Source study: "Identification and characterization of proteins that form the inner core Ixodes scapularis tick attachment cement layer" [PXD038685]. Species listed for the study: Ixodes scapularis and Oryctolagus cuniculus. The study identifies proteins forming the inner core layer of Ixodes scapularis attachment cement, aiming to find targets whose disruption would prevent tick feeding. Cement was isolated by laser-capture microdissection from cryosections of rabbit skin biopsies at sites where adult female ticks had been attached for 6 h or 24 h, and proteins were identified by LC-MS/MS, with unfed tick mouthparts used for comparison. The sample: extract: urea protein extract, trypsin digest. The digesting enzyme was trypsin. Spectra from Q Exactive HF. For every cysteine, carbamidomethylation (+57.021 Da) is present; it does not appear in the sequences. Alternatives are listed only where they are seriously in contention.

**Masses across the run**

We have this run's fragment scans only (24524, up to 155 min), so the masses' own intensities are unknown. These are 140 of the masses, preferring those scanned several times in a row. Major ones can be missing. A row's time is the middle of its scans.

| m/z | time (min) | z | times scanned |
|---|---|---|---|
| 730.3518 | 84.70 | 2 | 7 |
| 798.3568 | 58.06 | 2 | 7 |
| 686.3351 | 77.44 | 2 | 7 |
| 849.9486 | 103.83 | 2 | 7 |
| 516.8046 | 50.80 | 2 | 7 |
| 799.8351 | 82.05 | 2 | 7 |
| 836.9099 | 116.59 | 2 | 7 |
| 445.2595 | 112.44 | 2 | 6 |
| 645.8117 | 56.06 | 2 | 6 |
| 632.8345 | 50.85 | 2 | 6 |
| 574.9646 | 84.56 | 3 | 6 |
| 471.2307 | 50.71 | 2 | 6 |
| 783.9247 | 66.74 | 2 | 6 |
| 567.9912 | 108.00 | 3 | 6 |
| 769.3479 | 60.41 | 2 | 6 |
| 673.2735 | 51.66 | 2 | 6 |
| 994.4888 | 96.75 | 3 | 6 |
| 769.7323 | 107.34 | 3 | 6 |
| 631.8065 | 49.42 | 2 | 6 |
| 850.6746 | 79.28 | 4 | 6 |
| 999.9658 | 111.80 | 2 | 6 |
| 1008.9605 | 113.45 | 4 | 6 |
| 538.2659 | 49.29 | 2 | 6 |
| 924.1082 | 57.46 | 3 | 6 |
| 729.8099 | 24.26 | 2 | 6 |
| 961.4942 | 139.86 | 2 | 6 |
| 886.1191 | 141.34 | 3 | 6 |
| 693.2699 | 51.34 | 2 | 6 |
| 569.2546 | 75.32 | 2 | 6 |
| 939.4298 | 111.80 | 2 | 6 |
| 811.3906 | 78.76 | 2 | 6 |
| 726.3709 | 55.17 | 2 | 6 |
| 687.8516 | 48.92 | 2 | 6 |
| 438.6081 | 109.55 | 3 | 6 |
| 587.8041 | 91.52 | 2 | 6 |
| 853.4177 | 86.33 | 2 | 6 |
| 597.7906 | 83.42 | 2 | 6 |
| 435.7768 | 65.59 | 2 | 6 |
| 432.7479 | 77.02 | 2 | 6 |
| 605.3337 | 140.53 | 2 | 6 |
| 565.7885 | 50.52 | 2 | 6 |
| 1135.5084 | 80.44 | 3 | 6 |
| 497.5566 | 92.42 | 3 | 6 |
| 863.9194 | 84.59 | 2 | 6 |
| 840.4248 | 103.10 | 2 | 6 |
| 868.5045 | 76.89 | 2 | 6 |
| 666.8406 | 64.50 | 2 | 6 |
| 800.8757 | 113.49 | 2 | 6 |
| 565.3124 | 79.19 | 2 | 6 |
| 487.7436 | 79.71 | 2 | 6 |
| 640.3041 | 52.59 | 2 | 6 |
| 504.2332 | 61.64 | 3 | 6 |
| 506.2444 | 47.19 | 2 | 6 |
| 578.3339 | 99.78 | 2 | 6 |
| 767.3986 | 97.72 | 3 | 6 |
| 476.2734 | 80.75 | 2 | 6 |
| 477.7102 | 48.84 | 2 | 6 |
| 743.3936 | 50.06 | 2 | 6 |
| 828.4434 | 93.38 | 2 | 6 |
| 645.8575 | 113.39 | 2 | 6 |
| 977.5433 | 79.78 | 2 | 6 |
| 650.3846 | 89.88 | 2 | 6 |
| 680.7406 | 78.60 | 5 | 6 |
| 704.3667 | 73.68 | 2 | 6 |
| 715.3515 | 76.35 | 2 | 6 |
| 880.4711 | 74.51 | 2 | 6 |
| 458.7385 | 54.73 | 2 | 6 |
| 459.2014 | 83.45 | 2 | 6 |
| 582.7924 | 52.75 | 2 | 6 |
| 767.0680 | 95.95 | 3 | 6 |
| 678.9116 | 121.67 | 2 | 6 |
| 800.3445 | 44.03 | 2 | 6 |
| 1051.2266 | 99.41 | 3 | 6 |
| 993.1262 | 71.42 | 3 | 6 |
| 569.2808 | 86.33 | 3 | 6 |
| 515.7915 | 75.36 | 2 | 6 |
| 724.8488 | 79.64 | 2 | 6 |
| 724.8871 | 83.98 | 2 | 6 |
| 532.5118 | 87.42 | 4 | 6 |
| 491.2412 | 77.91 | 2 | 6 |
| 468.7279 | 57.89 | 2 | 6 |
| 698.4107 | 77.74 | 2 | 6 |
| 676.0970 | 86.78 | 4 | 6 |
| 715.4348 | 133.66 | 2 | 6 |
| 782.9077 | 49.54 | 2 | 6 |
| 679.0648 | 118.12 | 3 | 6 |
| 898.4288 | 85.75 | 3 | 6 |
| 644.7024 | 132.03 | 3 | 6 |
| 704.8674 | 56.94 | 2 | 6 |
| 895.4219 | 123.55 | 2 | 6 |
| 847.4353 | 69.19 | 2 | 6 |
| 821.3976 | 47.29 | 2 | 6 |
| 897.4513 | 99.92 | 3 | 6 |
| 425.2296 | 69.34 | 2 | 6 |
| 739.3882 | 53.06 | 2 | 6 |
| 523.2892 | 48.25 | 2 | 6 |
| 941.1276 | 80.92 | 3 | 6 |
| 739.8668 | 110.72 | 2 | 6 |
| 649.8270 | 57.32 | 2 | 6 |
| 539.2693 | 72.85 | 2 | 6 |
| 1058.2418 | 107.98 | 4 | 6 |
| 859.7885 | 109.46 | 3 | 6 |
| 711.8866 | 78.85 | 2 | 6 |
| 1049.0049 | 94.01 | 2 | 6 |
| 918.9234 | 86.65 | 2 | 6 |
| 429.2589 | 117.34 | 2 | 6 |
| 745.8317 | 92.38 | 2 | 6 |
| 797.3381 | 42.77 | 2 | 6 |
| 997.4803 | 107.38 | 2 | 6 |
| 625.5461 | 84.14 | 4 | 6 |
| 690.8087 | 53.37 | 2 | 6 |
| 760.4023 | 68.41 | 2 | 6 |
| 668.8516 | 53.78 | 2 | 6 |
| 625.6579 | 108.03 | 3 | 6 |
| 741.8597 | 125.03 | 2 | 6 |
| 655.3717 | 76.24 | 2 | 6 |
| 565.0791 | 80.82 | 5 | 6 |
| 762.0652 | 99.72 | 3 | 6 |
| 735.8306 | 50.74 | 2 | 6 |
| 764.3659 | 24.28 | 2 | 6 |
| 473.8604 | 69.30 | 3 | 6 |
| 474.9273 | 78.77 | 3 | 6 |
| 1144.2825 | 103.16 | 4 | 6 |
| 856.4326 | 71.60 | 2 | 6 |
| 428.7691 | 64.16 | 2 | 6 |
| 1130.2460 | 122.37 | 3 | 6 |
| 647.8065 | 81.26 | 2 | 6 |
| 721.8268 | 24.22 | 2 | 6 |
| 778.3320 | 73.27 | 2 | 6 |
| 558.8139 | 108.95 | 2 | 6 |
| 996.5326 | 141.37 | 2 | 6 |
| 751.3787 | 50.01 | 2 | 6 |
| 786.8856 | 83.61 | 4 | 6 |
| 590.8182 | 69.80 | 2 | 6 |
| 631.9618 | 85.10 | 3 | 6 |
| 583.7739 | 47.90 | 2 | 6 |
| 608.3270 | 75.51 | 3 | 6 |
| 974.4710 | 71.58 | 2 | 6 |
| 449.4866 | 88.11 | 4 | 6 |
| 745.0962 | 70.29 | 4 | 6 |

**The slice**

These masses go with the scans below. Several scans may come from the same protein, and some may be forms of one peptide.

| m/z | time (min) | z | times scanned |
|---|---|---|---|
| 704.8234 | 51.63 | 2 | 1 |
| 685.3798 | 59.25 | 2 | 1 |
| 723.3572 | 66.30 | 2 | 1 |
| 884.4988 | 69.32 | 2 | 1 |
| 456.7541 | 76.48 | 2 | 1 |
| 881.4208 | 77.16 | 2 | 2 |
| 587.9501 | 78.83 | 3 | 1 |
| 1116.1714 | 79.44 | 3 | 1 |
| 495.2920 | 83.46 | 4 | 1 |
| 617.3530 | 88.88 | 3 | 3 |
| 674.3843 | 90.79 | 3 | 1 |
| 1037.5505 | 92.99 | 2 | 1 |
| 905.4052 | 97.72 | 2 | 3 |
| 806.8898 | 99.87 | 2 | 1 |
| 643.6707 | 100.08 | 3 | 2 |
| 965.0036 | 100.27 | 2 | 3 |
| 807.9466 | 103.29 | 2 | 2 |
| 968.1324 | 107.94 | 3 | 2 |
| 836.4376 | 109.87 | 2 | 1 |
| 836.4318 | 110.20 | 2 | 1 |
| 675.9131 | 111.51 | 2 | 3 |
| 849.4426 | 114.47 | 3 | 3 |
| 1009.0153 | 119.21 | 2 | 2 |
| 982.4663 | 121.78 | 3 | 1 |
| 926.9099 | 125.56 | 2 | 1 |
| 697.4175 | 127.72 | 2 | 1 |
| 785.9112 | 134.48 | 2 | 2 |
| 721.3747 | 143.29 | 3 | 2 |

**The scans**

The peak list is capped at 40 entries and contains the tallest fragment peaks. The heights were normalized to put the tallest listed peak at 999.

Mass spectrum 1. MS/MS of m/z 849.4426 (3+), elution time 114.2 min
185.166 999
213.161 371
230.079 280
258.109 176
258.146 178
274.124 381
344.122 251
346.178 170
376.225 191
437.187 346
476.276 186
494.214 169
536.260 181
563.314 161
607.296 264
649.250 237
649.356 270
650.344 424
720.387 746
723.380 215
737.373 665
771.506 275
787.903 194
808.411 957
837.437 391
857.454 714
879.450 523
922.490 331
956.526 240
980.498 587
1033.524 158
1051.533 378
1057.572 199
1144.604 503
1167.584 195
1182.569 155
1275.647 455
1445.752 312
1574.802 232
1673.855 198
Peaks accounted for:
m/z 185.17: a2+
m/z 213.16: b2+
m/z 230.08: int(ND)
m/z 258.15: y2-NH3+
m/z 344.12: int(NDN)
m/z 376.23: y3+
m/z 649.36: y6+
m/z 723.38: y14++
m/z 787.90: y15++
m/z 837.44: y16++
m/z 857.45: y8+
m/z 922.49: y18++
m/z 956.53: y9+
m/z 1057.57: y10+
m/z 1144.60: y11+
m/z 1167.58: y22++
m/z 1275.65: y12+
m/z 1445.75: y14+
m/z 1574.80: y15+
m/z 1673.86: y16+
Proposed peptide: VINDNFGIVEGLMSTVHATTATQK
How sure: almost certain, 99%

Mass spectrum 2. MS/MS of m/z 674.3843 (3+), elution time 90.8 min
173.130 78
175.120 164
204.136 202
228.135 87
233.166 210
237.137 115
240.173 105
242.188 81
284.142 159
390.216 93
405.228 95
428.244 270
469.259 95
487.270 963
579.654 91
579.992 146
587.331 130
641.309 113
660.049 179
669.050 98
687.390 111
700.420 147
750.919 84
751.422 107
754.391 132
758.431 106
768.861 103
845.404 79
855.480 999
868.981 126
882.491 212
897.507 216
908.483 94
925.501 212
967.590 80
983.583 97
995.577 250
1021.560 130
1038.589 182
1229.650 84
Peaks accounted for:
m/z 204.14: y2+
m/z 237.14: int(HV)
m/z 242.19: int(LK)
m/z 284.14: int(PW)
m/z 390.22: y3+
m/z 405.23: b3-NH3+
m/z 428.24: y8++
m/z 469.26: y4-H2O+
m/z 487.27: y4+
m/z 687.39: y6+
m/z 750.92: y13++
m/z 751.42: y13++ isotope
m/z 758.43: y7+
m/z 855.48: y8+
m/z 868.98: y15++
m/z 897.51: a7+
m/z 908.48: b7-NH3+
m/z 925.50: b7+
m/z 983.58: y9+
m/z 1021.56: b8-NH3+
m/z 1038.59: b8+
Proposed peptide: [Carbamyl]-KIHVFQELKPASIPWGK
How sure: more likely than not, 65%
Lower-ranked matches: K[Carbamyl]IHVFQELKPASIPWGK - less likely, 20%
The doubt is over which residue is modified.

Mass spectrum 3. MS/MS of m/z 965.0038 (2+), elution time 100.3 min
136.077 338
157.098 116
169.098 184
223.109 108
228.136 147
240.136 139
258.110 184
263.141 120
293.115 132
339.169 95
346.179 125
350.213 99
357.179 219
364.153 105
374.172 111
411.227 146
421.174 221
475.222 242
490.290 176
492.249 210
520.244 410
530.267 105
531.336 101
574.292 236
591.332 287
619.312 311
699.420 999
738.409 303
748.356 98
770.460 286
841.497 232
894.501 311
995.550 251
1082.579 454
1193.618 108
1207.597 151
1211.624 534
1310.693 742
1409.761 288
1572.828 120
Peaks accounted for:
m/z 136.08: imm Y
m/z 157.10: b2+
m/z 228.14: b3+
m/z 258.11: int(GAE)
m/z 263.14: int(YV)
m/z 293.12: int(EY)
m/z 339.17: b4-H2O+
m/z 357.18: b4+
m/z 364.15: int(AEY)
m/z 421.17: int(GAEY)
m/z 490.29: y4+
m/z 492.25: a5+
m/z 520.24: b5+
m/z 619.31: b6+
m/z 738.41: y6+
m/z 894.50: y8+
m/z 995.55: y9+
m/z 1082.58: y10+
m/z 1193.62: y11-H2O+
m/z 1211.62: y11+
m/z 1310.69: y12+
m/z 1409.76: y13+
m/z 1572.83: y14+
Proposed peptide: VGAEYVVESTGVFTTLEK
How sure: almost certain, 99%

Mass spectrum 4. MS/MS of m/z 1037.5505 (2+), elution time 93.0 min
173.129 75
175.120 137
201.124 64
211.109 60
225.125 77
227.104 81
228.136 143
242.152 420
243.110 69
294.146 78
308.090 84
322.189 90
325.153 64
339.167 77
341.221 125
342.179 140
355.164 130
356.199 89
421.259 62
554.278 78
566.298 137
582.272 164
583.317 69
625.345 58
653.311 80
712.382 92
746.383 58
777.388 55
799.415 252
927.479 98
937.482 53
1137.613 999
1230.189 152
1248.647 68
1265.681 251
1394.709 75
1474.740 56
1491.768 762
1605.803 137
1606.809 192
Peaks accounted for:
m/z 175.12: y1+
m/z 225.13: b2-NH3+
m/z 227.10: int(PE)
m/z 228.14: int(QV)
m/z 242.15: b2+
m/z 243.11: int(QN)
m/z 322.19: y2+
m/z 341.22: b3+
m/z 342.18: int(VQN)
m/z 355.16: int(PEQ)
m/z 421.26: y3+
m/z 566.30: b5-NH3+
m/z 583.32: b5+
m/z 625.35: y5+
m/z 712.38: y6+
m/z 746.38: y13++
m/z 799.42: y7+
m/z 927.48: y8+
m/z 937.48: b8+
m/z 1137.61: y10+
m/z 1248.65: y11-NH3+
m/z 1265.68: y11+
m/z 1394.71: y12+
m/z 1474.74: y13-NH3+
m/z 1491.77: y13+
m/z 1605.80: y14+
m/z 1606.81: y14+ isotope
Proposed peptide: LQVQNPEQPLQSSGFVFR
How sure: almost certain, 99%

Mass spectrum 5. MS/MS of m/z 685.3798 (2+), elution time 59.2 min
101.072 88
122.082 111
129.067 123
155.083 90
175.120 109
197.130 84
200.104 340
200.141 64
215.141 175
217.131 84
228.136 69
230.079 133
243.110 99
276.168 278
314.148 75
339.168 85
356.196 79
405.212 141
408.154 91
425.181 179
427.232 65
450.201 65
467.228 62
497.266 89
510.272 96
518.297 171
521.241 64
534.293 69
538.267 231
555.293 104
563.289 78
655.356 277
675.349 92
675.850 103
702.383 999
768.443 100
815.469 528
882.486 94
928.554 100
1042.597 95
Peaks accounted for:
m/z 101.07: a2+
m/z 129.07: b2+
m/z 200.10: b3+
m/z 200.14: y2-H2O+
m/z 228.14: int(NI)
m/z 243.11: int(QN)
m/z 314.15: int(AQN)
m/z 356.20: int(QNI)
m/z 425.18: b5-NH3+
m/z 427.23: int(AQNI)
m/z 534.29: y6+
m/z 538.27: b6-NH3+
m/z 555.29: b6+
m/z 702.38: y8+
m/z 815.47: y9+
m/z 928.55: y10+
m/z 1042.60: y11+
Proposed peptide: GAAQNIIPASTGAAK
How sure: almost certain, 99%
Looks chimeric with: EIDQNLHIETR (2+, m/z 684.35): y1+ 175.12, y2+ 276.17, y3+ 405.21, y4+ 518.30, y5+ 655.36, y6+ 768.44, y7+ 882.49

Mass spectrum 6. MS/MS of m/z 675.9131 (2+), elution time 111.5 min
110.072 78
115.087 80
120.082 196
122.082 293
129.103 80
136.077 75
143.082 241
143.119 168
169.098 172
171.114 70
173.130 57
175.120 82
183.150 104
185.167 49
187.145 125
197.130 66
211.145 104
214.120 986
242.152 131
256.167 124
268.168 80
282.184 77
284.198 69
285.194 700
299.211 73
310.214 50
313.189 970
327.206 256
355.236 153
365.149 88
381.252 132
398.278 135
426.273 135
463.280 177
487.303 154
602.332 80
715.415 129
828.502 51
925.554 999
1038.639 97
Peaks accounted for:
m/z 115.09: a2+
m/z 143.08: b2+
m/z 143.12: int(AV-CO)
m/z 171.11: int(AV)
m/z 175.12: y1+
m/z 183.15: int(IP-CO)
m/z 211.15: int(IP)
m/z 214.12: b3+
m/z 242.15: int(AAV)
m/z 284.20: int(AVI)
m/z 285.19: a4+
m/z 310.21: int(VIP)
m/z 313.19: b4+
m/z 355.24: int(AAVI)
m/z 381.25: int(AVIP)
m/z 398.28: a5+
m/z 426.27: b5+
m/z 463.28: y8++
m/z 487.30: y4+
m/z 602.33: y5+
m/z 715.42: y6+
m/z 828.50: y7+
m/z 925.55: y8+
m/z 1038.64: y9+
Proposed peptide: AAAVIPLLDLAQR
How sure: almost certain, 99%

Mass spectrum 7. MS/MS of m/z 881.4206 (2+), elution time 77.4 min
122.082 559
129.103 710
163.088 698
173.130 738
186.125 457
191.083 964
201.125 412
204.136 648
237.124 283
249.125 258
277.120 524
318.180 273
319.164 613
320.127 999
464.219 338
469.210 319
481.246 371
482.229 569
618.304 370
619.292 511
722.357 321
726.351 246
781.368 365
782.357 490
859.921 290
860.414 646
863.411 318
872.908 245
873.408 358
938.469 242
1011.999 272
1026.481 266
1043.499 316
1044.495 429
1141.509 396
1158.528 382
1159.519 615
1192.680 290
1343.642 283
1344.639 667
Peaks accounted for:
m/z 129.10: y1-H2O+
m/z 186.13: y2-H2O+
m/z 204.14: y2+
m/z 318.18: y3+
m/z 464.22: y4-NH3+
m/z 481.25: y4+
m/z 618.30: y5+
m/z 781.37: y6+
m/z 863.41: y7-NH3+
m/z 872.91: precursor-NH3++
m/z 873.41: precursor-NH3++ isotope
m/z 1026.48: y8-NH3+
m/z 1043.50: y8+
Proposed peptide: GYEVGNVYVYHYNGK
How sure: highly likely, 90%

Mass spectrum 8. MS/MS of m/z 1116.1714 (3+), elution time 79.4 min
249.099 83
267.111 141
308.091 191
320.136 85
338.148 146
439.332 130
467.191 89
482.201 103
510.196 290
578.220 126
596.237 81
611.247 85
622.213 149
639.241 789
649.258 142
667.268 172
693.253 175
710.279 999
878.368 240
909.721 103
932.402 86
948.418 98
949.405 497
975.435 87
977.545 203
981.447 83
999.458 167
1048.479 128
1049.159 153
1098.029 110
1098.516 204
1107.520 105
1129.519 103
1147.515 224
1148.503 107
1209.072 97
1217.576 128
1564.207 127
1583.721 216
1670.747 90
Peaks accounted for: nothing assigned
Proposed peptide: no confident match

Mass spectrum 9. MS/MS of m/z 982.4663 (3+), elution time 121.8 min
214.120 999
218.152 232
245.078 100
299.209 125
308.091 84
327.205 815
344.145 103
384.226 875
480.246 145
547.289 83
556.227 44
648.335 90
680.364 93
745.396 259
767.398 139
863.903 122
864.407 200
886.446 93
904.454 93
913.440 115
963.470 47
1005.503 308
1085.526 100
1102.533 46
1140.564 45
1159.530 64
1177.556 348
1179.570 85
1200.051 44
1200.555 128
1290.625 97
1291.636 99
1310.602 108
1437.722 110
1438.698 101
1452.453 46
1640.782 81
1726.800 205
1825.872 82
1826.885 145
Peaks accounted for:
m/z 214.12: b2+
m/z 218.15: y2+
m/z 245.08: int(ED)
m/z 299.21: a3+
m/z 327.21: b3+
m/z 344.15: int(DEV)
m/z 384.23: b4+
m/z 480.25: y4+
m/z 547.29: b5+
m/z 648.34: b6+
m/z 680.36: y6+
m/z 767.40: y7+
m/z 863.90: y16++
m/z 864.41: y16++ isotope
m/z 886.45: y8-H2O+
m/z 904.45: y8+
m/z 913.44: y17++
m/z 1005.50: y9+
m/z 1102.53: y10-H2O+
m/z 1159.53: y11-H2O+
m/z 1177.56: y11+
m/z 1200.05: y22++
m/z 1290.63: y12+
m/z 1291.64: y12+ isotope
m/z 1437.72: y13+
m/z 1726.80: y16+
m/z 1825.87: b17+
m/z 1826.89: b17+ isotope
Proposed peptide: [Carbamyl]-GILGYTEDEVVSSDFIGDTHSSIFDAK
How sure: highly likely, 90%

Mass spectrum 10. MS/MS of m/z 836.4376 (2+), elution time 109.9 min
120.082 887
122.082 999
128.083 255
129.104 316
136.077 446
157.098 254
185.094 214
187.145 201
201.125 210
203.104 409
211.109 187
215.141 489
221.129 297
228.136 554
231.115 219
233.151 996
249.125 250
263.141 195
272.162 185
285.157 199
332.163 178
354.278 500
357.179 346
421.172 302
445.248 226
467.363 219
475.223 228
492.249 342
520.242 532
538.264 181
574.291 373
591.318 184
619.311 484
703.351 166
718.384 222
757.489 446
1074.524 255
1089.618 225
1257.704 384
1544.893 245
Compared with scan 3, the neutral mass is about 257.13 Da lighter. The peaks in common include scan 3's b2+, b3+, b4+, b5+ and b6+. Shifted by that mass: that scan's y4+ to 233.15 (y2+ here).
Peaks accounted for:
m/z 120.08: imm F
m/z 129.10: a2+
m/z 136.08: imm Y
m/z 157.10: b2+
m/z 185.09: int(TT-H2O)
m/z 203.10: int(TT)
m/z 215.14: y2-H2O+
m/z 221.13: int(FT-CO)
m/z 228.14: b3+
m/z 231.12: int(FT-H2O)
m/z 233.15: y2+
m/z 249.13: int(FT)
m/z 263.14: int(YV)
m/z 357.18: b4+
m/z 421.17: int(GAEY)
m/z 492.25: a5+
m/z 520.24: b5+
m/z 591.32: a6+
m/z 619.31: b6+
m/z 718.38: b7+
m/z 1074.52: b11-H2O+
Proposed peptide: VGAEYVVESTGVFTTL
How sure: highly likely, 85%

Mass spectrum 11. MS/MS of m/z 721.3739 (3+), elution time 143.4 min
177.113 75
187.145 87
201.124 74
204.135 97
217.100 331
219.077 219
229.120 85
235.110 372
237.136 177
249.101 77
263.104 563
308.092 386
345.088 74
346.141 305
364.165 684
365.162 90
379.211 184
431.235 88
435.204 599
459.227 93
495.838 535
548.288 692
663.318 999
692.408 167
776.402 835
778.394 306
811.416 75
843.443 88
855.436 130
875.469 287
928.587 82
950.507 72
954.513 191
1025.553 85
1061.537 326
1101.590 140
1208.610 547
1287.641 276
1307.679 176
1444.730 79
Peaks accounted for:
m/z 201.12: int(EV-CO)
m/z 204.14: y2+
m/z 229.12: int(EV)
m/z 235.11: a2+
m/z 237.14: int(HV)
m/z 263.10: b2+
m/z 346.14: b3-H2O+
m/z 364.17: y3+
m/z 379.21: int(IQH)
m/z 435.20: y4+
m/z 459.23: b4-H2O+
m/z 548.29: y5+
m/z 663.32: y6+
m/z 776.40: y7+
m/z 778.39: y14-NH3++
m/z 843.44: y15++
m/z 855.44: b7+
m/z 875.47: y8+
m/z 950.51: y17++
m/z 954.51: b8+
m/z 1061.54: y10+
m/z 1101.59: b9+
m/z 1208.61: y11+
m/z 1287.64: b11+
m/z 1307.68: y12+
m/z 1444.73: y13+
Proposed peptide: FDTIIQHVFGEVLDLACGK
How sure: almost certain, 99%

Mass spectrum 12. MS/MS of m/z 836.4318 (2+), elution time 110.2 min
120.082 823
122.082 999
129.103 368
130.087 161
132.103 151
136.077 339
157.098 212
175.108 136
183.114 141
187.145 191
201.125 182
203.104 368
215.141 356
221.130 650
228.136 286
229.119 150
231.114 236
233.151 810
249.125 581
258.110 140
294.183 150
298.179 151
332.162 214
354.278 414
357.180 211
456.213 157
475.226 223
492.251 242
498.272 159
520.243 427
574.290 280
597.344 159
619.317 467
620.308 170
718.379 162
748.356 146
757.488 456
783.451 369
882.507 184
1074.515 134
Same precursor as scan 10 and at about the same time. The peaks in common include that scan's b2+, b3+, b4+, b5+, b6+, b7+ and y2+.
Peaks accounted for:
m/z 120.08: imm F
m/z 129.10: a2+
m/z 132.10: y1+
m/z 136.08: imm Y
m/z 157.10: b2+
m/z 215.14: y2-H2O+
m/z 228.14: b3+
m/z 233.15: y2+
m/z 258.11: int(GAE)
m/z 357.18: b4+
m/z 492.25: a5+
m/z 520.24: b5+
m/z 619.32: b6+
m/z 718.38: b7+
m/z 1074.52: b11-H2O+
Proposed peptide: VGAEYVVESTGVFTTL
How sure: almost certain, 99%

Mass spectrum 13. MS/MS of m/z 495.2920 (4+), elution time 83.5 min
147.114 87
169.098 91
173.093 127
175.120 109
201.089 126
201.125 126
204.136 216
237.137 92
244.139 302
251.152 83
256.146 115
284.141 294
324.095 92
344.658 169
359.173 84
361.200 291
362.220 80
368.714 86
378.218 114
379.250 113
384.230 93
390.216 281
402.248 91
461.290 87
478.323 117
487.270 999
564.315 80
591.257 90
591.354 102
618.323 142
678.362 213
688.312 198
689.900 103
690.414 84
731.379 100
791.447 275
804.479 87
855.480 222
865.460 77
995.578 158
Peaks accounted for:
m/z 147.11: y1+
m/z 169.10: int(PA)
m/z 201.13: int(SI)
m/z 204.14: y2+
m/z 237.14: int(HV)
m/z 244.14: y4++
m/z 251.15: int(IH)
m/z 256.15: int(PW-CO)
m/z 284.14: int(PW)
m/z 362.22: b3-NH3+
m/z 368.71: b6-NH3++
m/z 379.25: b3+
m/z 384.23: int(KPAS)
m/z 390.22: y3+
m/z 461.29: b4-NH3+
m/z 478.32: b4+
m/z 487.27: y4+
m/z 689.90: b12++
m/z 791.45: y14-H2O++
m/z 855.48: y8+
m/z 865.46: b7-NH3+
m/z 995.58: b8+
Proposed peptide: KIHVFQELKPASIPWGK
How sure: almost certain, 99%

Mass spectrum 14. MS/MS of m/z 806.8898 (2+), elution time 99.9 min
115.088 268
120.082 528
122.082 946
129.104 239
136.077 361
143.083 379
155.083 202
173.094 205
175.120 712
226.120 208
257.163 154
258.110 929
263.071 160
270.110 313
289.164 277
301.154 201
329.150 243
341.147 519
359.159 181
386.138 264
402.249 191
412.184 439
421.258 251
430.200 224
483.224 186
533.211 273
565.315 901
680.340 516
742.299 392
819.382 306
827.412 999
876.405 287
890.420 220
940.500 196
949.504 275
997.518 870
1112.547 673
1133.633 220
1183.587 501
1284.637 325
Peaks accounted for:
m/z 115.09: a2+
m/z 120.08: imm F
m/z 136.08: imm Y
m/z 143.08: b2+
m/z 155.08: int(AT-H2O)
m/z 173.09: int(AT)
m/z 175.12: y1+
m/z 258.11: b3+
m/z 289.16: y2+
m/z 301.15: a4+
m/z 329.15: b4+
m/z 359.16: int(ADAT)
m/z 402.25: y3+
m/z 412.18: b5-H2O+
m/z 430.20: b5+
m/z 483.22: b6-H2O+
m/z 565.32: y4+
m/z 680.34: y5+
m/z 827.41: y6+
m/z 940.50: y7+
m/z 997.52: y8+
m/z 1112.55: y9+
m/z 1183.59: y10+
m/z 1284.64: y11+
Proposed peptide: AADATADGLFDYLNR
How sure: almost certain, 99%

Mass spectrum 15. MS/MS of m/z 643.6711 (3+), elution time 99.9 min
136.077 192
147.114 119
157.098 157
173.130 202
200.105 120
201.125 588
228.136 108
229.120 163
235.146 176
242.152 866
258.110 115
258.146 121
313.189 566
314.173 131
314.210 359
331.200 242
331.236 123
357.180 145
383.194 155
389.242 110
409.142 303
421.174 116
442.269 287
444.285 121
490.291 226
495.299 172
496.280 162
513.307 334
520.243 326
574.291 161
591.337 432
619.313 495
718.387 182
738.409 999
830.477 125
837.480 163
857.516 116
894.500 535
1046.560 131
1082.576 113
Same neutral mass as scan 3, at another charge and at about the same time. Recurring here: scan 3's b3+, b4+, b5+, b6+, y4+, y6+, y8+ and y10+.
Peaks accounted for:
m/z 136.08: imm Y
m/z 147.11: y1+
m/z 157.10: b2+
m/z 201.13: int(VE-CO)
m/z 228.14: b3+
m/z 229.12: int(VE)
m/z 258.11: int(GAE)
m/z 258.15: y2-H2O+
m/z 357.18: b4+
m/z 389.24: y3+
m/z 421.17: int(GAEY)
m/z 490.29: y4+
m/z 520.24: b5+
m/z 591.34: y5+
m/z 619.31: b6+
m/z 718.39: b7+
m/z 738.41: y6+
m/z 837.48: y7+
m/z 894.50: y8+
m/z 1082.58: y10+
Proposed peptide: VGAEYVVESTGVFTTLEK
How sure: almost certain, 99%

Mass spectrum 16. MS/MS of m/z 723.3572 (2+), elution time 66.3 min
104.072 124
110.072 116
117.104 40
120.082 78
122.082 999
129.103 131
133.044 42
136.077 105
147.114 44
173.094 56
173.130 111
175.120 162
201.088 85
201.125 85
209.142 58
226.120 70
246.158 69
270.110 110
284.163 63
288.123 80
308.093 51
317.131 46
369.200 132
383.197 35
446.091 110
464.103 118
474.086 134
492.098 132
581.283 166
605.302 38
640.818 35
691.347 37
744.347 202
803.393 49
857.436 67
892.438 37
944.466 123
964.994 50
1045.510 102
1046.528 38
Peaks accounted for:
m/z 110.07: imm H
m/z 136.08: imm Y
m/z 173.09: a2+
m/z 175.12: y1+
m/z 201.09: b2+
m/z 270.11: b3-H2O+
m/z 288.12: b3+
m/z 369.20: y3+
m/z 383.20: b4-H2O+
m/z 581.28: y5+
m/z 744.35: y6+
m/z 857.44: y7+
m/z 944.47: y8+
m/z 1045.51: y9+
Proposed peptide: AESLTSIYPDGHR
How sure: almost certain, 99%

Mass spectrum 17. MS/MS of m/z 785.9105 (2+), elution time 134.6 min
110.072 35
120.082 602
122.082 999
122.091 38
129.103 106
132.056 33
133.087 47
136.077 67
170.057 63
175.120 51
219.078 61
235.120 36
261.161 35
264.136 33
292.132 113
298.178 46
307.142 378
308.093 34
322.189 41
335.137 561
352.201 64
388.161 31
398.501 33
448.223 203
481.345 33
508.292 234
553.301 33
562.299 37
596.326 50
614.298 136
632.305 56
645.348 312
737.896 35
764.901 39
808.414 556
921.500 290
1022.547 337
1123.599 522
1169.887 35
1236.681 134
Peaks accounted for:
m/z 110.07: imm H
m/z 120.08: imm F
m/z 136.08: imm Y
m/z 170.06: b2-H2O+
m/z 175.12: y1+
m/z 261.16: int(FL)
m/z 307.14: a3+
m/z 322.19: y2+
m/z 335.14: b3+
m/z 388.16: int(YHS)
m/z 448.22: b4+
m/z 508.29: y4+
m/z 553.30: y9-H2O++
m/z 562.30: y9++
m/z 632.31: b6-H2O+
m/z 645.35: y5+
m/z 808.41: y6+
m/z 921.50: y7+
m/z 1022.55: y8+
m/z 1123.60: y9+
m/z 1236.68: y10+
Proposed peptide: [Carbamyl]-SGFLTTLYHSVFR
How sure: highly likely, 90%

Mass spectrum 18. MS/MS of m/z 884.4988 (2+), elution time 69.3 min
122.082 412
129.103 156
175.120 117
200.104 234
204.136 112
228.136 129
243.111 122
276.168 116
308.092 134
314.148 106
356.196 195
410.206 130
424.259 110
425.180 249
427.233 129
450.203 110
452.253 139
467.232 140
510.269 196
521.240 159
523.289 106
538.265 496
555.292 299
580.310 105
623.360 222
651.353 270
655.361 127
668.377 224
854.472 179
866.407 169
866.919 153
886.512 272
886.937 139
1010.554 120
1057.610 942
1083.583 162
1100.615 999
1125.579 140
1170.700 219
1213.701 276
Peaks accounted for:
m/z 129.10: y1-H2O+
m/z 200.10: b3+
m/z 204.14: y2+
m/z 228.14: int(AVG)
m/z 314.15: int(AQN)
m/z 356.20: int(QNI)
m/z 425.18: b5-NH3+
m/z 427.23: int(AQNI)
m/z 538.27: b6-NH3+
m/z 555.29: b6+
m/z 651.35: b7-NH3+
m/z 668.38: b7+
m/z 1083.58: y12-NH3+
m/z 1100.62: y12+
m/z 1213.70: y13+
Proposed peptide: GAAQNIIPASTGAAK[Carbamyl]AVGK
How sure: less likely, 30%

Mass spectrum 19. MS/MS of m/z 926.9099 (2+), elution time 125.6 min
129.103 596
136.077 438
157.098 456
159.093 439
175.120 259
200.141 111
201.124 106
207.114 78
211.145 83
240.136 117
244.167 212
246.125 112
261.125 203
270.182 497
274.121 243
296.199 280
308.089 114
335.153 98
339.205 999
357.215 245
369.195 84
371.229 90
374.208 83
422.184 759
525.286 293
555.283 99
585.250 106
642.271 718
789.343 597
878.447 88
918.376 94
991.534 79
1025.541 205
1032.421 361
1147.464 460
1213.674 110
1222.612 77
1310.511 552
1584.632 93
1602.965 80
Peaks accounted for:
m/z 129.10: a1+
m/z 136.08: imm Y
m/z 157.10: b1+
m/z 159.09: imm W
m/z 175.12: y1+
m/z 201.12: int(IS)
m/z 246.13: int(SW-CO)
m/z 270.18: b2+
m/z 274.12: int(SW)
m/z 335.15: y2+
m/z 339.21: b3-H2O+
m/z 357.22: b3+
m/z 422.18: y3+
m/z 525.29: b4-H2O+
m/z 585.25: y4+
m/z 642.27: y5+
m/z 789.34: y6+
m/z 918.38: y7+
m/z 1032.42: y8+
m/z 1147.46: y9+
m/z 1310.51: y10+
Proposed peptide: [Carbamyl]-LISWYDNEFGYSCR
How sure: highly likely, 90%

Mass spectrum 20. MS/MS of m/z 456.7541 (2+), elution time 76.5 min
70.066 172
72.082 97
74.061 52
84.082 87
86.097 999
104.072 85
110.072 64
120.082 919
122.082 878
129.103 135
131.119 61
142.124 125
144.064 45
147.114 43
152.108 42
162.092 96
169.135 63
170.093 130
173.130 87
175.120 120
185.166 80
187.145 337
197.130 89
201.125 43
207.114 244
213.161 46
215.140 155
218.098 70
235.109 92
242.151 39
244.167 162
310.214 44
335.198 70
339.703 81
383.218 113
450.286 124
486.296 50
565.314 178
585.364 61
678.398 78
Peaks accounted for:
m/z 84.08: imm K-NH3
m/z 86.10: imm L/I
m/z 120.08: imm F
m/z 173.13: int(SL-CO)
m/z 175.12: y1+
m/z 201.13: int(SL)
m/z 207.11: a2+
m/z 235.11: b2+
m/z 339.70: y5++
m/z 383.22: y6++
m/z 450.29: y3+
m/z 565.31: y4+
m/z 678.40: y5+
Proposed peptide: FSLDFKR
How sure: almost certain, 99%

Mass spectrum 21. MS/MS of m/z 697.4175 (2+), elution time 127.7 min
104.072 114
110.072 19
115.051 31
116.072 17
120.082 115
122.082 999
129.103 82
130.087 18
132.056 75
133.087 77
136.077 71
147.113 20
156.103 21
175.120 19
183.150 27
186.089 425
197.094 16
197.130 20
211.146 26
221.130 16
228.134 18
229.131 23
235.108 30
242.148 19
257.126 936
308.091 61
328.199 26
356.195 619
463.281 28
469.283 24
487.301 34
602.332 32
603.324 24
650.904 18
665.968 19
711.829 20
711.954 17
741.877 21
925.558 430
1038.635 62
Compared with scan 6, this peptide measures about 43.01 Da heavier. Shared peaks include scan 6's y1+, y4+, y5+, y8+, y8++ and y9+. Moved by the same mass: that scan's b2+ to 186.09, b3+ to 257.13, b4+ to 356.20, b5+ to 469.28.
Peaks accounted for:
m/z 115.05: b1+
m/z 175.12: y1+
m/z 183.15: int(IP-CO)
m/z 186.09: b2+
m/z 211.15: int(IP)
m/z 229.13: a3+
m/z 257.13: b3+
m/z 328.20: a4+
m/z 356.20: b4+
m/z 463.28: y8++
m/z 469.28: b5+
m/z 487.30: y4+
m/z 602.33: y5+
m/z 925.56: y8+
m/z 1038.64: y9+
Proposed peptide: [Carbamyl]-AAAVIPLLDLAQR
How sure: highly likely, 90%

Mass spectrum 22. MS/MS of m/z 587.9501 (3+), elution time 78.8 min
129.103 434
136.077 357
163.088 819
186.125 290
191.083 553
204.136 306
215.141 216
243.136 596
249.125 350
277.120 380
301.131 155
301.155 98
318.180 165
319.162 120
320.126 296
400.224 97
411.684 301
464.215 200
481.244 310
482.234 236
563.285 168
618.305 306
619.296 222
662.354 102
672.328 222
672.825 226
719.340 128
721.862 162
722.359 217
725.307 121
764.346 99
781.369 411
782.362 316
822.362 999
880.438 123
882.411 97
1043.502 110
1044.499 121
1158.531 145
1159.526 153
Same neutral mass as scan 7, at another charge. Recurring here: that scan's y2+, y3+, y4+, y5+, y6+ and y8+.
Peaks accounted for:
m/z 129.10: y1-H2O+
m/z 136.08: imm Y
m/z 186.13: y2-H2O+
m/z 204.14: y2+
m/z 301.16: y3-NH3+
m/z 318.18: y3+
m/z 464.22: y4-NH3+
m/z 481.24: y4+
m/z 618.31: y5+
m/z 719.34: b7+
m/z 764.35: y6-NH3+
m/z 781.37: y6+
m/z 880.44: y7+
m/z 882.41: b8+
m/z 1043.50: y8+
m/z 1044.50: y8+ isotope
Proposed peptide: GYEVGNVYVYHYNGK
How sure: almost certain, 99%

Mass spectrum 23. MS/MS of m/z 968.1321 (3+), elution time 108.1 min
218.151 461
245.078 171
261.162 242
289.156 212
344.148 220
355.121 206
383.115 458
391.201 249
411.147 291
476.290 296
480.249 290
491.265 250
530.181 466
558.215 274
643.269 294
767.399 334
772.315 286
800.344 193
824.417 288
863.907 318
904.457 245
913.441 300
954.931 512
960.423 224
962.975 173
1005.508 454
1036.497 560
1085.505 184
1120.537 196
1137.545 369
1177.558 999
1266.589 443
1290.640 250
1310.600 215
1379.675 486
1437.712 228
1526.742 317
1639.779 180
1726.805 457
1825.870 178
Relative to scan 9, this peptide measures about 43.00 Da lighter. Shared peaks include that scan's y8+, y9+, y11+, y12+, y13+, y16+, y16++ and y17++.
Peaks accounted for:
m/z 218.15: y2+
m/z 245.08: int(ED)
m/z 261.16: int(FI)
m/z 344.15: int(DEV)
m/z 480.25: y4+
m/z 767.40: y7+
m/z 863.91: y16++
m/z 904.46: y8+
m/z 913.44: y17++
m/z 962.98: y18++
m/z 1005.51: y9+
m/z 1120.54: y10+
m/z 1177.56: y11+
m/z 1290.64: y12+
m/z 1437.71: y13+
m/z 1639.78: y15+
m/z 1726.81: y16+
m/z 1825.87: y17+
Proposed peptide: GILGYTEDEVVSSDFIGDTHSSIFDAK
How sure: almost certain, 99%

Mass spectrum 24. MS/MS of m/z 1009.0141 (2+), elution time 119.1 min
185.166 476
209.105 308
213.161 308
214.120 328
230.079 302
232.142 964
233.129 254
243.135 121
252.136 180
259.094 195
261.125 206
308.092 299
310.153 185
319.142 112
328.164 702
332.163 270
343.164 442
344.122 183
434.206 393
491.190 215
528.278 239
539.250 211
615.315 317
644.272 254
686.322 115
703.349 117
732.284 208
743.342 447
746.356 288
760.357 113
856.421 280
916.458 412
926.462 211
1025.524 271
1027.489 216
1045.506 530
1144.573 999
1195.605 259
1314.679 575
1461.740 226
Relative to scan 1, this peptide measures about 529.29 Da lighter. The peaks in common include that scan's b2+. Shifted by that mass: that scan's y8+ to 328.16 (y3+ here), y10+ to 528.28 (y5+ here), y11+ to 615.32 (y6+ here), y12+ to 746.36 (y7+ here), y14+ to 916.46 (y9+ here).
Peaks accounted for:
m/z 185.17: a2+
m/z 209.11: int(HA)
m/z 213.16: b2+
m/z 230.08: int(ND)
m/z 310.15: y3-H2O+
m/z 319.14: int(NFG)
m/z 328.16: y3+
m/z 343.16: int(IND)
m/z 344.12: int(NDN)
m/z 491.19: int(NDNF)
m/z 528.28: y5+
m/z 539.25: b5-NH3+
m/z 615.32: y6+
m/z 686.32: b6-NH3+
m/z 703.35: b6+
m/z 743.34: b7-NH3+
m/z 746.36: y7+
m/z 760.36: b7+
m/z 856.42: b8-NH3+
m/z 916.46: y9+
m/z 1027.49: y10-H2O+
m/z 1045.51: y10+
m/z 1144.57: y11+
m/z 1314.68: y13+
m/z 1461.74: y14+
Proposed peptide: VINDNFGIVEGLMSTVHAT
How sure: almost certain, 99%

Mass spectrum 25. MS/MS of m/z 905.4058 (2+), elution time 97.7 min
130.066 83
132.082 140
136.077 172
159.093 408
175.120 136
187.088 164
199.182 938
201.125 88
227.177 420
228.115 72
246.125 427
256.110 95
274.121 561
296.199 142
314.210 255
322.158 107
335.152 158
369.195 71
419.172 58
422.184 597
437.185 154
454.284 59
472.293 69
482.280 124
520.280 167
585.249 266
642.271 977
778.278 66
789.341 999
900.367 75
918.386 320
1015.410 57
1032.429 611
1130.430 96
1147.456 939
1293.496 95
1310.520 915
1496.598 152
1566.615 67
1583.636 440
Against scan 19, this peptide measures about 43.01 Da lighter. The peaks in common include scan 19's y3+, y4+, y5+, y6+, y7+, y8+, y9+ and y10+. Moved by the same mass: scan 19's b2+ to 227.18, b3+ to 314.21.
Peaks accounted for:
m/z 136.08: imm Y
m/z 159.09: imm W
m/z 175.12: y1+
m/z 199.18: a2+
m/z 201.13: int(IS)
m/z 227.18: b2+
m/z 246.13: int(SW-CO)
m/z 256.11: int(SW-H2O)
m/z 274.12: int(SW)
m/z 296.20: b3-H2O+
m/z 314.21: b3+
m/z 335.15: y2+
m/z 419.17: int(SWY-H2O)
m/z 422.18: y3+
m/z 437.19: int(SWY)
m/z 482.28: b4-H2O+
m/z 585.25: y4+
m/z 642.27: y5+
m/z 789.34: y6+
m/z 900.37: y7-H2O+
m/z 918.39: y7+
m/z 1015.41: y8-NH3+
m/z 1032.43: y8+
m/z 1130.43: y9-NH3+
m/z 1147.46: y9+
m/z 1293.50: y10-NH3+
m/z 1310.52: y10+
m/z 1496.60: y11+
m/z 1566.62: y12-NH3+
m/z 1583.64: y12+
Proposed peptide: LISWYDNEFGYSCR
How sure: almost certain, 99%

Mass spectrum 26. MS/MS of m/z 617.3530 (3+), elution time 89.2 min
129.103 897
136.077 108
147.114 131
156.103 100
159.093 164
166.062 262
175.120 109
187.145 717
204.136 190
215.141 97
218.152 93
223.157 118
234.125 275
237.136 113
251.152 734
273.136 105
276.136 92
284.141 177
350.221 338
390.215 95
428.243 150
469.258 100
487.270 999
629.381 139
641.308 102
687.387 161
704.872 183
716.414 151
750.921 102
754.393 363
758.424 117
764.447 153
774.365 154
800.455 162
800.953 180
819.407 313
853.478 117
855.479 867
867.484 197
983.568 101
Against scan 13, the neutral mass is about 128.10 Da lighter. The peaks in common include that scan's y1+, y2+, y3+, y4+ and y8+. Moved by the same mass: scan 13's b3+ to 251.15 (b2+ here), b4+ to 350.22 (b3+ here), b8+ to 867.48 (b7+ here).
Peaks accounted for:
m/z 129.10: y1-H2O+
m/z 147.11: y1+
m/z 159.09: imm W
m/z 204.14: y2+
m/z 223.16: a2+
m/z 237.14: int(HV)
m/z 251.15: b2+
m/z 276.14: int(FQ)
m/z 284.14: int(PW)
m/z 350.22: b3+
m/z 390.22: y3+
m/z 428.24: y8++
m/z 469.26: y4-H2O+
m/z 487.27: y4+
m/z 687.39: y6+
m/z 750.92: y13++
m/z 754.39: b6+
m/z 758.42: y7+
m/z 800.46: y14++
m/z 800.95: y14++ isotope
m/z 855.48: y8+
m/z 867.48: b7+
m/z 983.57: y9+
Proposed peptide: IHVFQELKPASIPWGK
How sure: almost certain, 99%

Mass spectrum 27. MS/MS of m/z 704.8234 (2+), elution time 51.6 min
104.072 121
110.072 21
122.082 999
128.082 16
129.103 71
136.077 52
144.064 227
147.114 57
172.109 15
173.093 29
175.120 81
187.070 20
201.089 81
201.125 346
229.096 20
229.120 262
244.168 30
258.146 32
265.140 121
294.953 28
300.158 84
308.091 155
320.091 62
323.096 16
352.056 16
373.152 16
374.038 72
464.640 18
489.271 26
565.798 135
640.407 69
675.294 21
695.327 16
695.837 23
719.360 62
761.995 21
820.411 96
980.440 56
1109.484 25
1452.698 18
Peaks accounted for:
m/z 129.10: y1-H2O+
m/z 147.11: y1+
m/z 201.13: a2+
m/z 229.12: b2+
m/z 258.15: y2-H2O+
m/z 300.16: b3+
m/z 489.27: y4+
m/z 719.36: y6+
m/z 820.41: y7+
m/z 980.44: y8+
m/z 1109.48: y9+
Proposed peptide: DLAECTTENVEK
How sure: almost certain, 99%

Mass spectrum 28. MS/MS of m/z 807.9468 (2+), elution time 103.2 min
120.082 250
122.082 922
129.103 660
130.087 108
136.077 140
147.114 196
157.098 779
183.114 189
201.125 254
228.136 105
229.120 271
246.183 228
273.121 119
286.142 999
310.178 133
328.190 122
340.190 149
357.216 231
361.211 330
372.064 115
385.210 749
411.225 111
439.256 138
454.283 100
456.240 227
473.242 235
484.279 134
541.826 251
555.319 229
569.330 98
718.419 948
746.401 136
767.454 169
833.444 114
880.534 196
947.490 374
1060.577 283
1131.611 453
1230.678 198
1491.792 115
Peaks accounted for:
m/z 120.08: imm F
m/z 129.10: a2+
m/z 130.09: y1-NH3+
m/z 147.11: y1+
m/z 157.10: b2+
m/z 201.13: int(VE-CO)
m/z 228.14: int(IN)
m/z 229.12: int(VE)
m/z 246.18: y2+
m/z 286.14: b3+
m/z 310.18: int(VEV-H2O)
m/z 328.19: int(VEV)
m/z 357.22: a4+
m/z 361.21: y3+
m/z 385.21: b4+
m/z 473.24: int(DPFI)
m/z 484.28: b5+
m/z 555.32: b6+
m/z 718.42: y6+
m/z 833.44: y7+
m/z 947.49: y8+
m/z 1060.58: y9+
m/z 1131.61: y10+
m/z 1230.68: y11+
Proposed peptide: GVEVVAINDPFIDVK
How sure: almost certain, 99%

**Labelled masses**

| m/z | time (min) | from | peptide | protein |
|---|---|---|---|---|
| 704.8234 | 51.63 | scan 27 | DLAECTTENVEK | Uncharacterized protein (B7QH80) |
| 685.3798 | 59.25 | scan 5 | GAAQNIIPASTGAAK | Glyceraldehyde-3-phosphate dehydrogenase (B7PKP9) |
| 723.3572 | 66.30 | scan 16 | AESLTSIYPDGHR | NADH-ubiquinone dehydrogenase, putative (B7QI08) |
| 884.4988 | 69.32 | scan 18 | GAAQNIIPASTGAAK[Carbamyl]AVGK (only a guess) | Glyceraldehyde-3-phosphate dehydrogenase (B7PKP9), if the peptide is right |
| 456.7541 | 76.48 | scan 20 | FSLDFKR | Hemelipoglycoprotein, putative (B7QIL0) |
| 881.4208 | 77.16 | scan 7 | GYEVGNVYVYHYNGK | Hemelipoglycoprotein, putative (B7QIL0) |
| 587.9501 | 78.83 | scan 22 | GYEVGNVYVYHYNGK | Hemelipoglycoprotein, putative (B7QIL0) |
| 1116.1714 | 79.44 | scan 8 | no label | - |
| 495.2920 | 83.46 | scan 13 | KIHVFQELKPASIPWGK | Glyceraldehyde-3-phosphate dehydrogenase (B7PKP9) |
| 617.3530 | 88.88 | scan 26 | IHVFQELKPASIPWGK | Glyceraldehyde-3-phosphate dehydrogenase (B7PKP9) |
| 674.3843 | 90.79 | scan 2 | [Carbamyl]-KIHVFQELKPASIPWGK (site uncertain) | Glyceraldehyde-3-phosphate dehydrogenase (B7PKP9) |
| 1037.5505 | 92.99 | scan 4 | LQVQNPEQPLQSSGFVFR | Hemelipoglycoprotein, putative (B7QIL0) |
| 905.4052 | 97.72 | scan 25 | LISWYDNEFGYSCR | Glyceraldehyde-3-phosphate dehydrogenase (B7PKP9) |
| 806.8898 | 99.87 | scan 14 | AADATADGLFDYLNR | Complex III subunit 9 (B7PU72) |
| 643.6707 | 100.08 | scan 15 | VGAEYVVESTGVFTTLEK | Glyceraldehyde-3-phosphate dehydrogenase (B7PKP9) |
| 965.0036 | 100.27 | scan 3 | VGAEYVVESTGVFTTLEK | Glyceraldehyde-3-phosphate dehydrogenase (B7PKP9) |
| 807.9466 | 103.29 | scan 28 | GVEVVAINDPFIDVK | Glyceraldehyde-3-phosphate dehydrogenase (B7PKP9) |
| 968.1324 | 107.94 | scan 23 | GILGYTEDEVVSSDFIGDTHSSIFDAK | Glyceraldehyde-3-phosphate dehydrogenase (B7PKP9) |
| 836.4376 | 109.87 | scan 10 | VGAEYVVESTGVFTTL | Glyceraldehyde-3-phosphate dehydrogenase (B7PKP9) |
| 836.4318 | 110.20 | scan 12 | VGAEYVVESTGVFTTL | Glyceraldehyde-3-phosphate dehydrogenase (B7PKP9) |
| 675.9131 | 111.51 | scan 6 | AAAVIPLLDLAQR | NADH-ubiquinone dehydrogenase, putative (B7QI08) |
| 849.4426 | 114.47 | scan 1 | VINDNFGIVEGLMSTVHATTATQK | Glyceraldehyde-3-phosphate dehydrogenase (B7PKP9) |
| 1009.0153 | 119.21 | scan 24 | VINDNFGIVEGLMSTVHAT | Glyceraldehyde-3-phosphate dehydrogenase (B7PKP9) |
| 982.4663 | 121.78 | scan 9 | [Carbamyl]-GILGYTEDEVVSSDFIGDTHSSIFDAK | Glyceraldehyde-3-phosphate dehydrogenase (B7PKP9) |
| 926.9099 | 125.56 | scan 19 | [Carbamyl]-LISWYDNEFGYSCR | Glyceraldehyde-3-phosphate dehydrogenase (B7PKP9) |
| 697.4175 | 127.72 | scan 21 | [Carbamyl]-AAAVIPLLDLAQR | NADH-ubiquinone dehydrogenase, putative (B7QI08) |
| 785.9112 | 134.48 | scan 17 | [Carbamyl]-SGFLTTLYHSVFR | Complex III subunit 9 (B7PU72) |
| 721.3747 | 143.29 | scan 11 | FDTIIQHVFGEVLDLACGK | Uncharacterized protein (B7QH80) |

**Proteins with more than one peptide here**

- Scans 1, 2, 3, 5, 9, 10, 12, 13, 15, 19, 23, 24, 25, 26 and 28: 10 peptides of Glyceraldehyde-3-phosphate dehydrogenase (8053012, B7PKP9). These scans cover residues 24-38, 70-104, 160-183, 198-212, 270-296 and 308-321 of its 334 residues. Scan 18 may belong here too.
- Scans 4, 7, 20 and 22: 3 peptides of Hemelipoglycoprotein, putative (IscW_ISCW014675, B7QIL0). These scans cover residues 2-34 and 849-855 of its 1517 residues.
- Scans 6, 16 and 21: 2 peptides of NADH-ubiquinone dehydrogenase, putative (8041555, B7QI08). These scans cover residues 58-83 of its 244 residues.
- Scans 11 and 27: 2 peptides of Uncharacterized protein (IscW_ISCW023167, B7QH80). These scans cover residues 28-39 and 160-178 of its 217 residues.
- Scans 14 and 17: 2 peptides of Complex III subunit 9 (IscW_ISCW008376, B7PU72). These scans cover residues 2-14 and 33-47 of its 59 residues.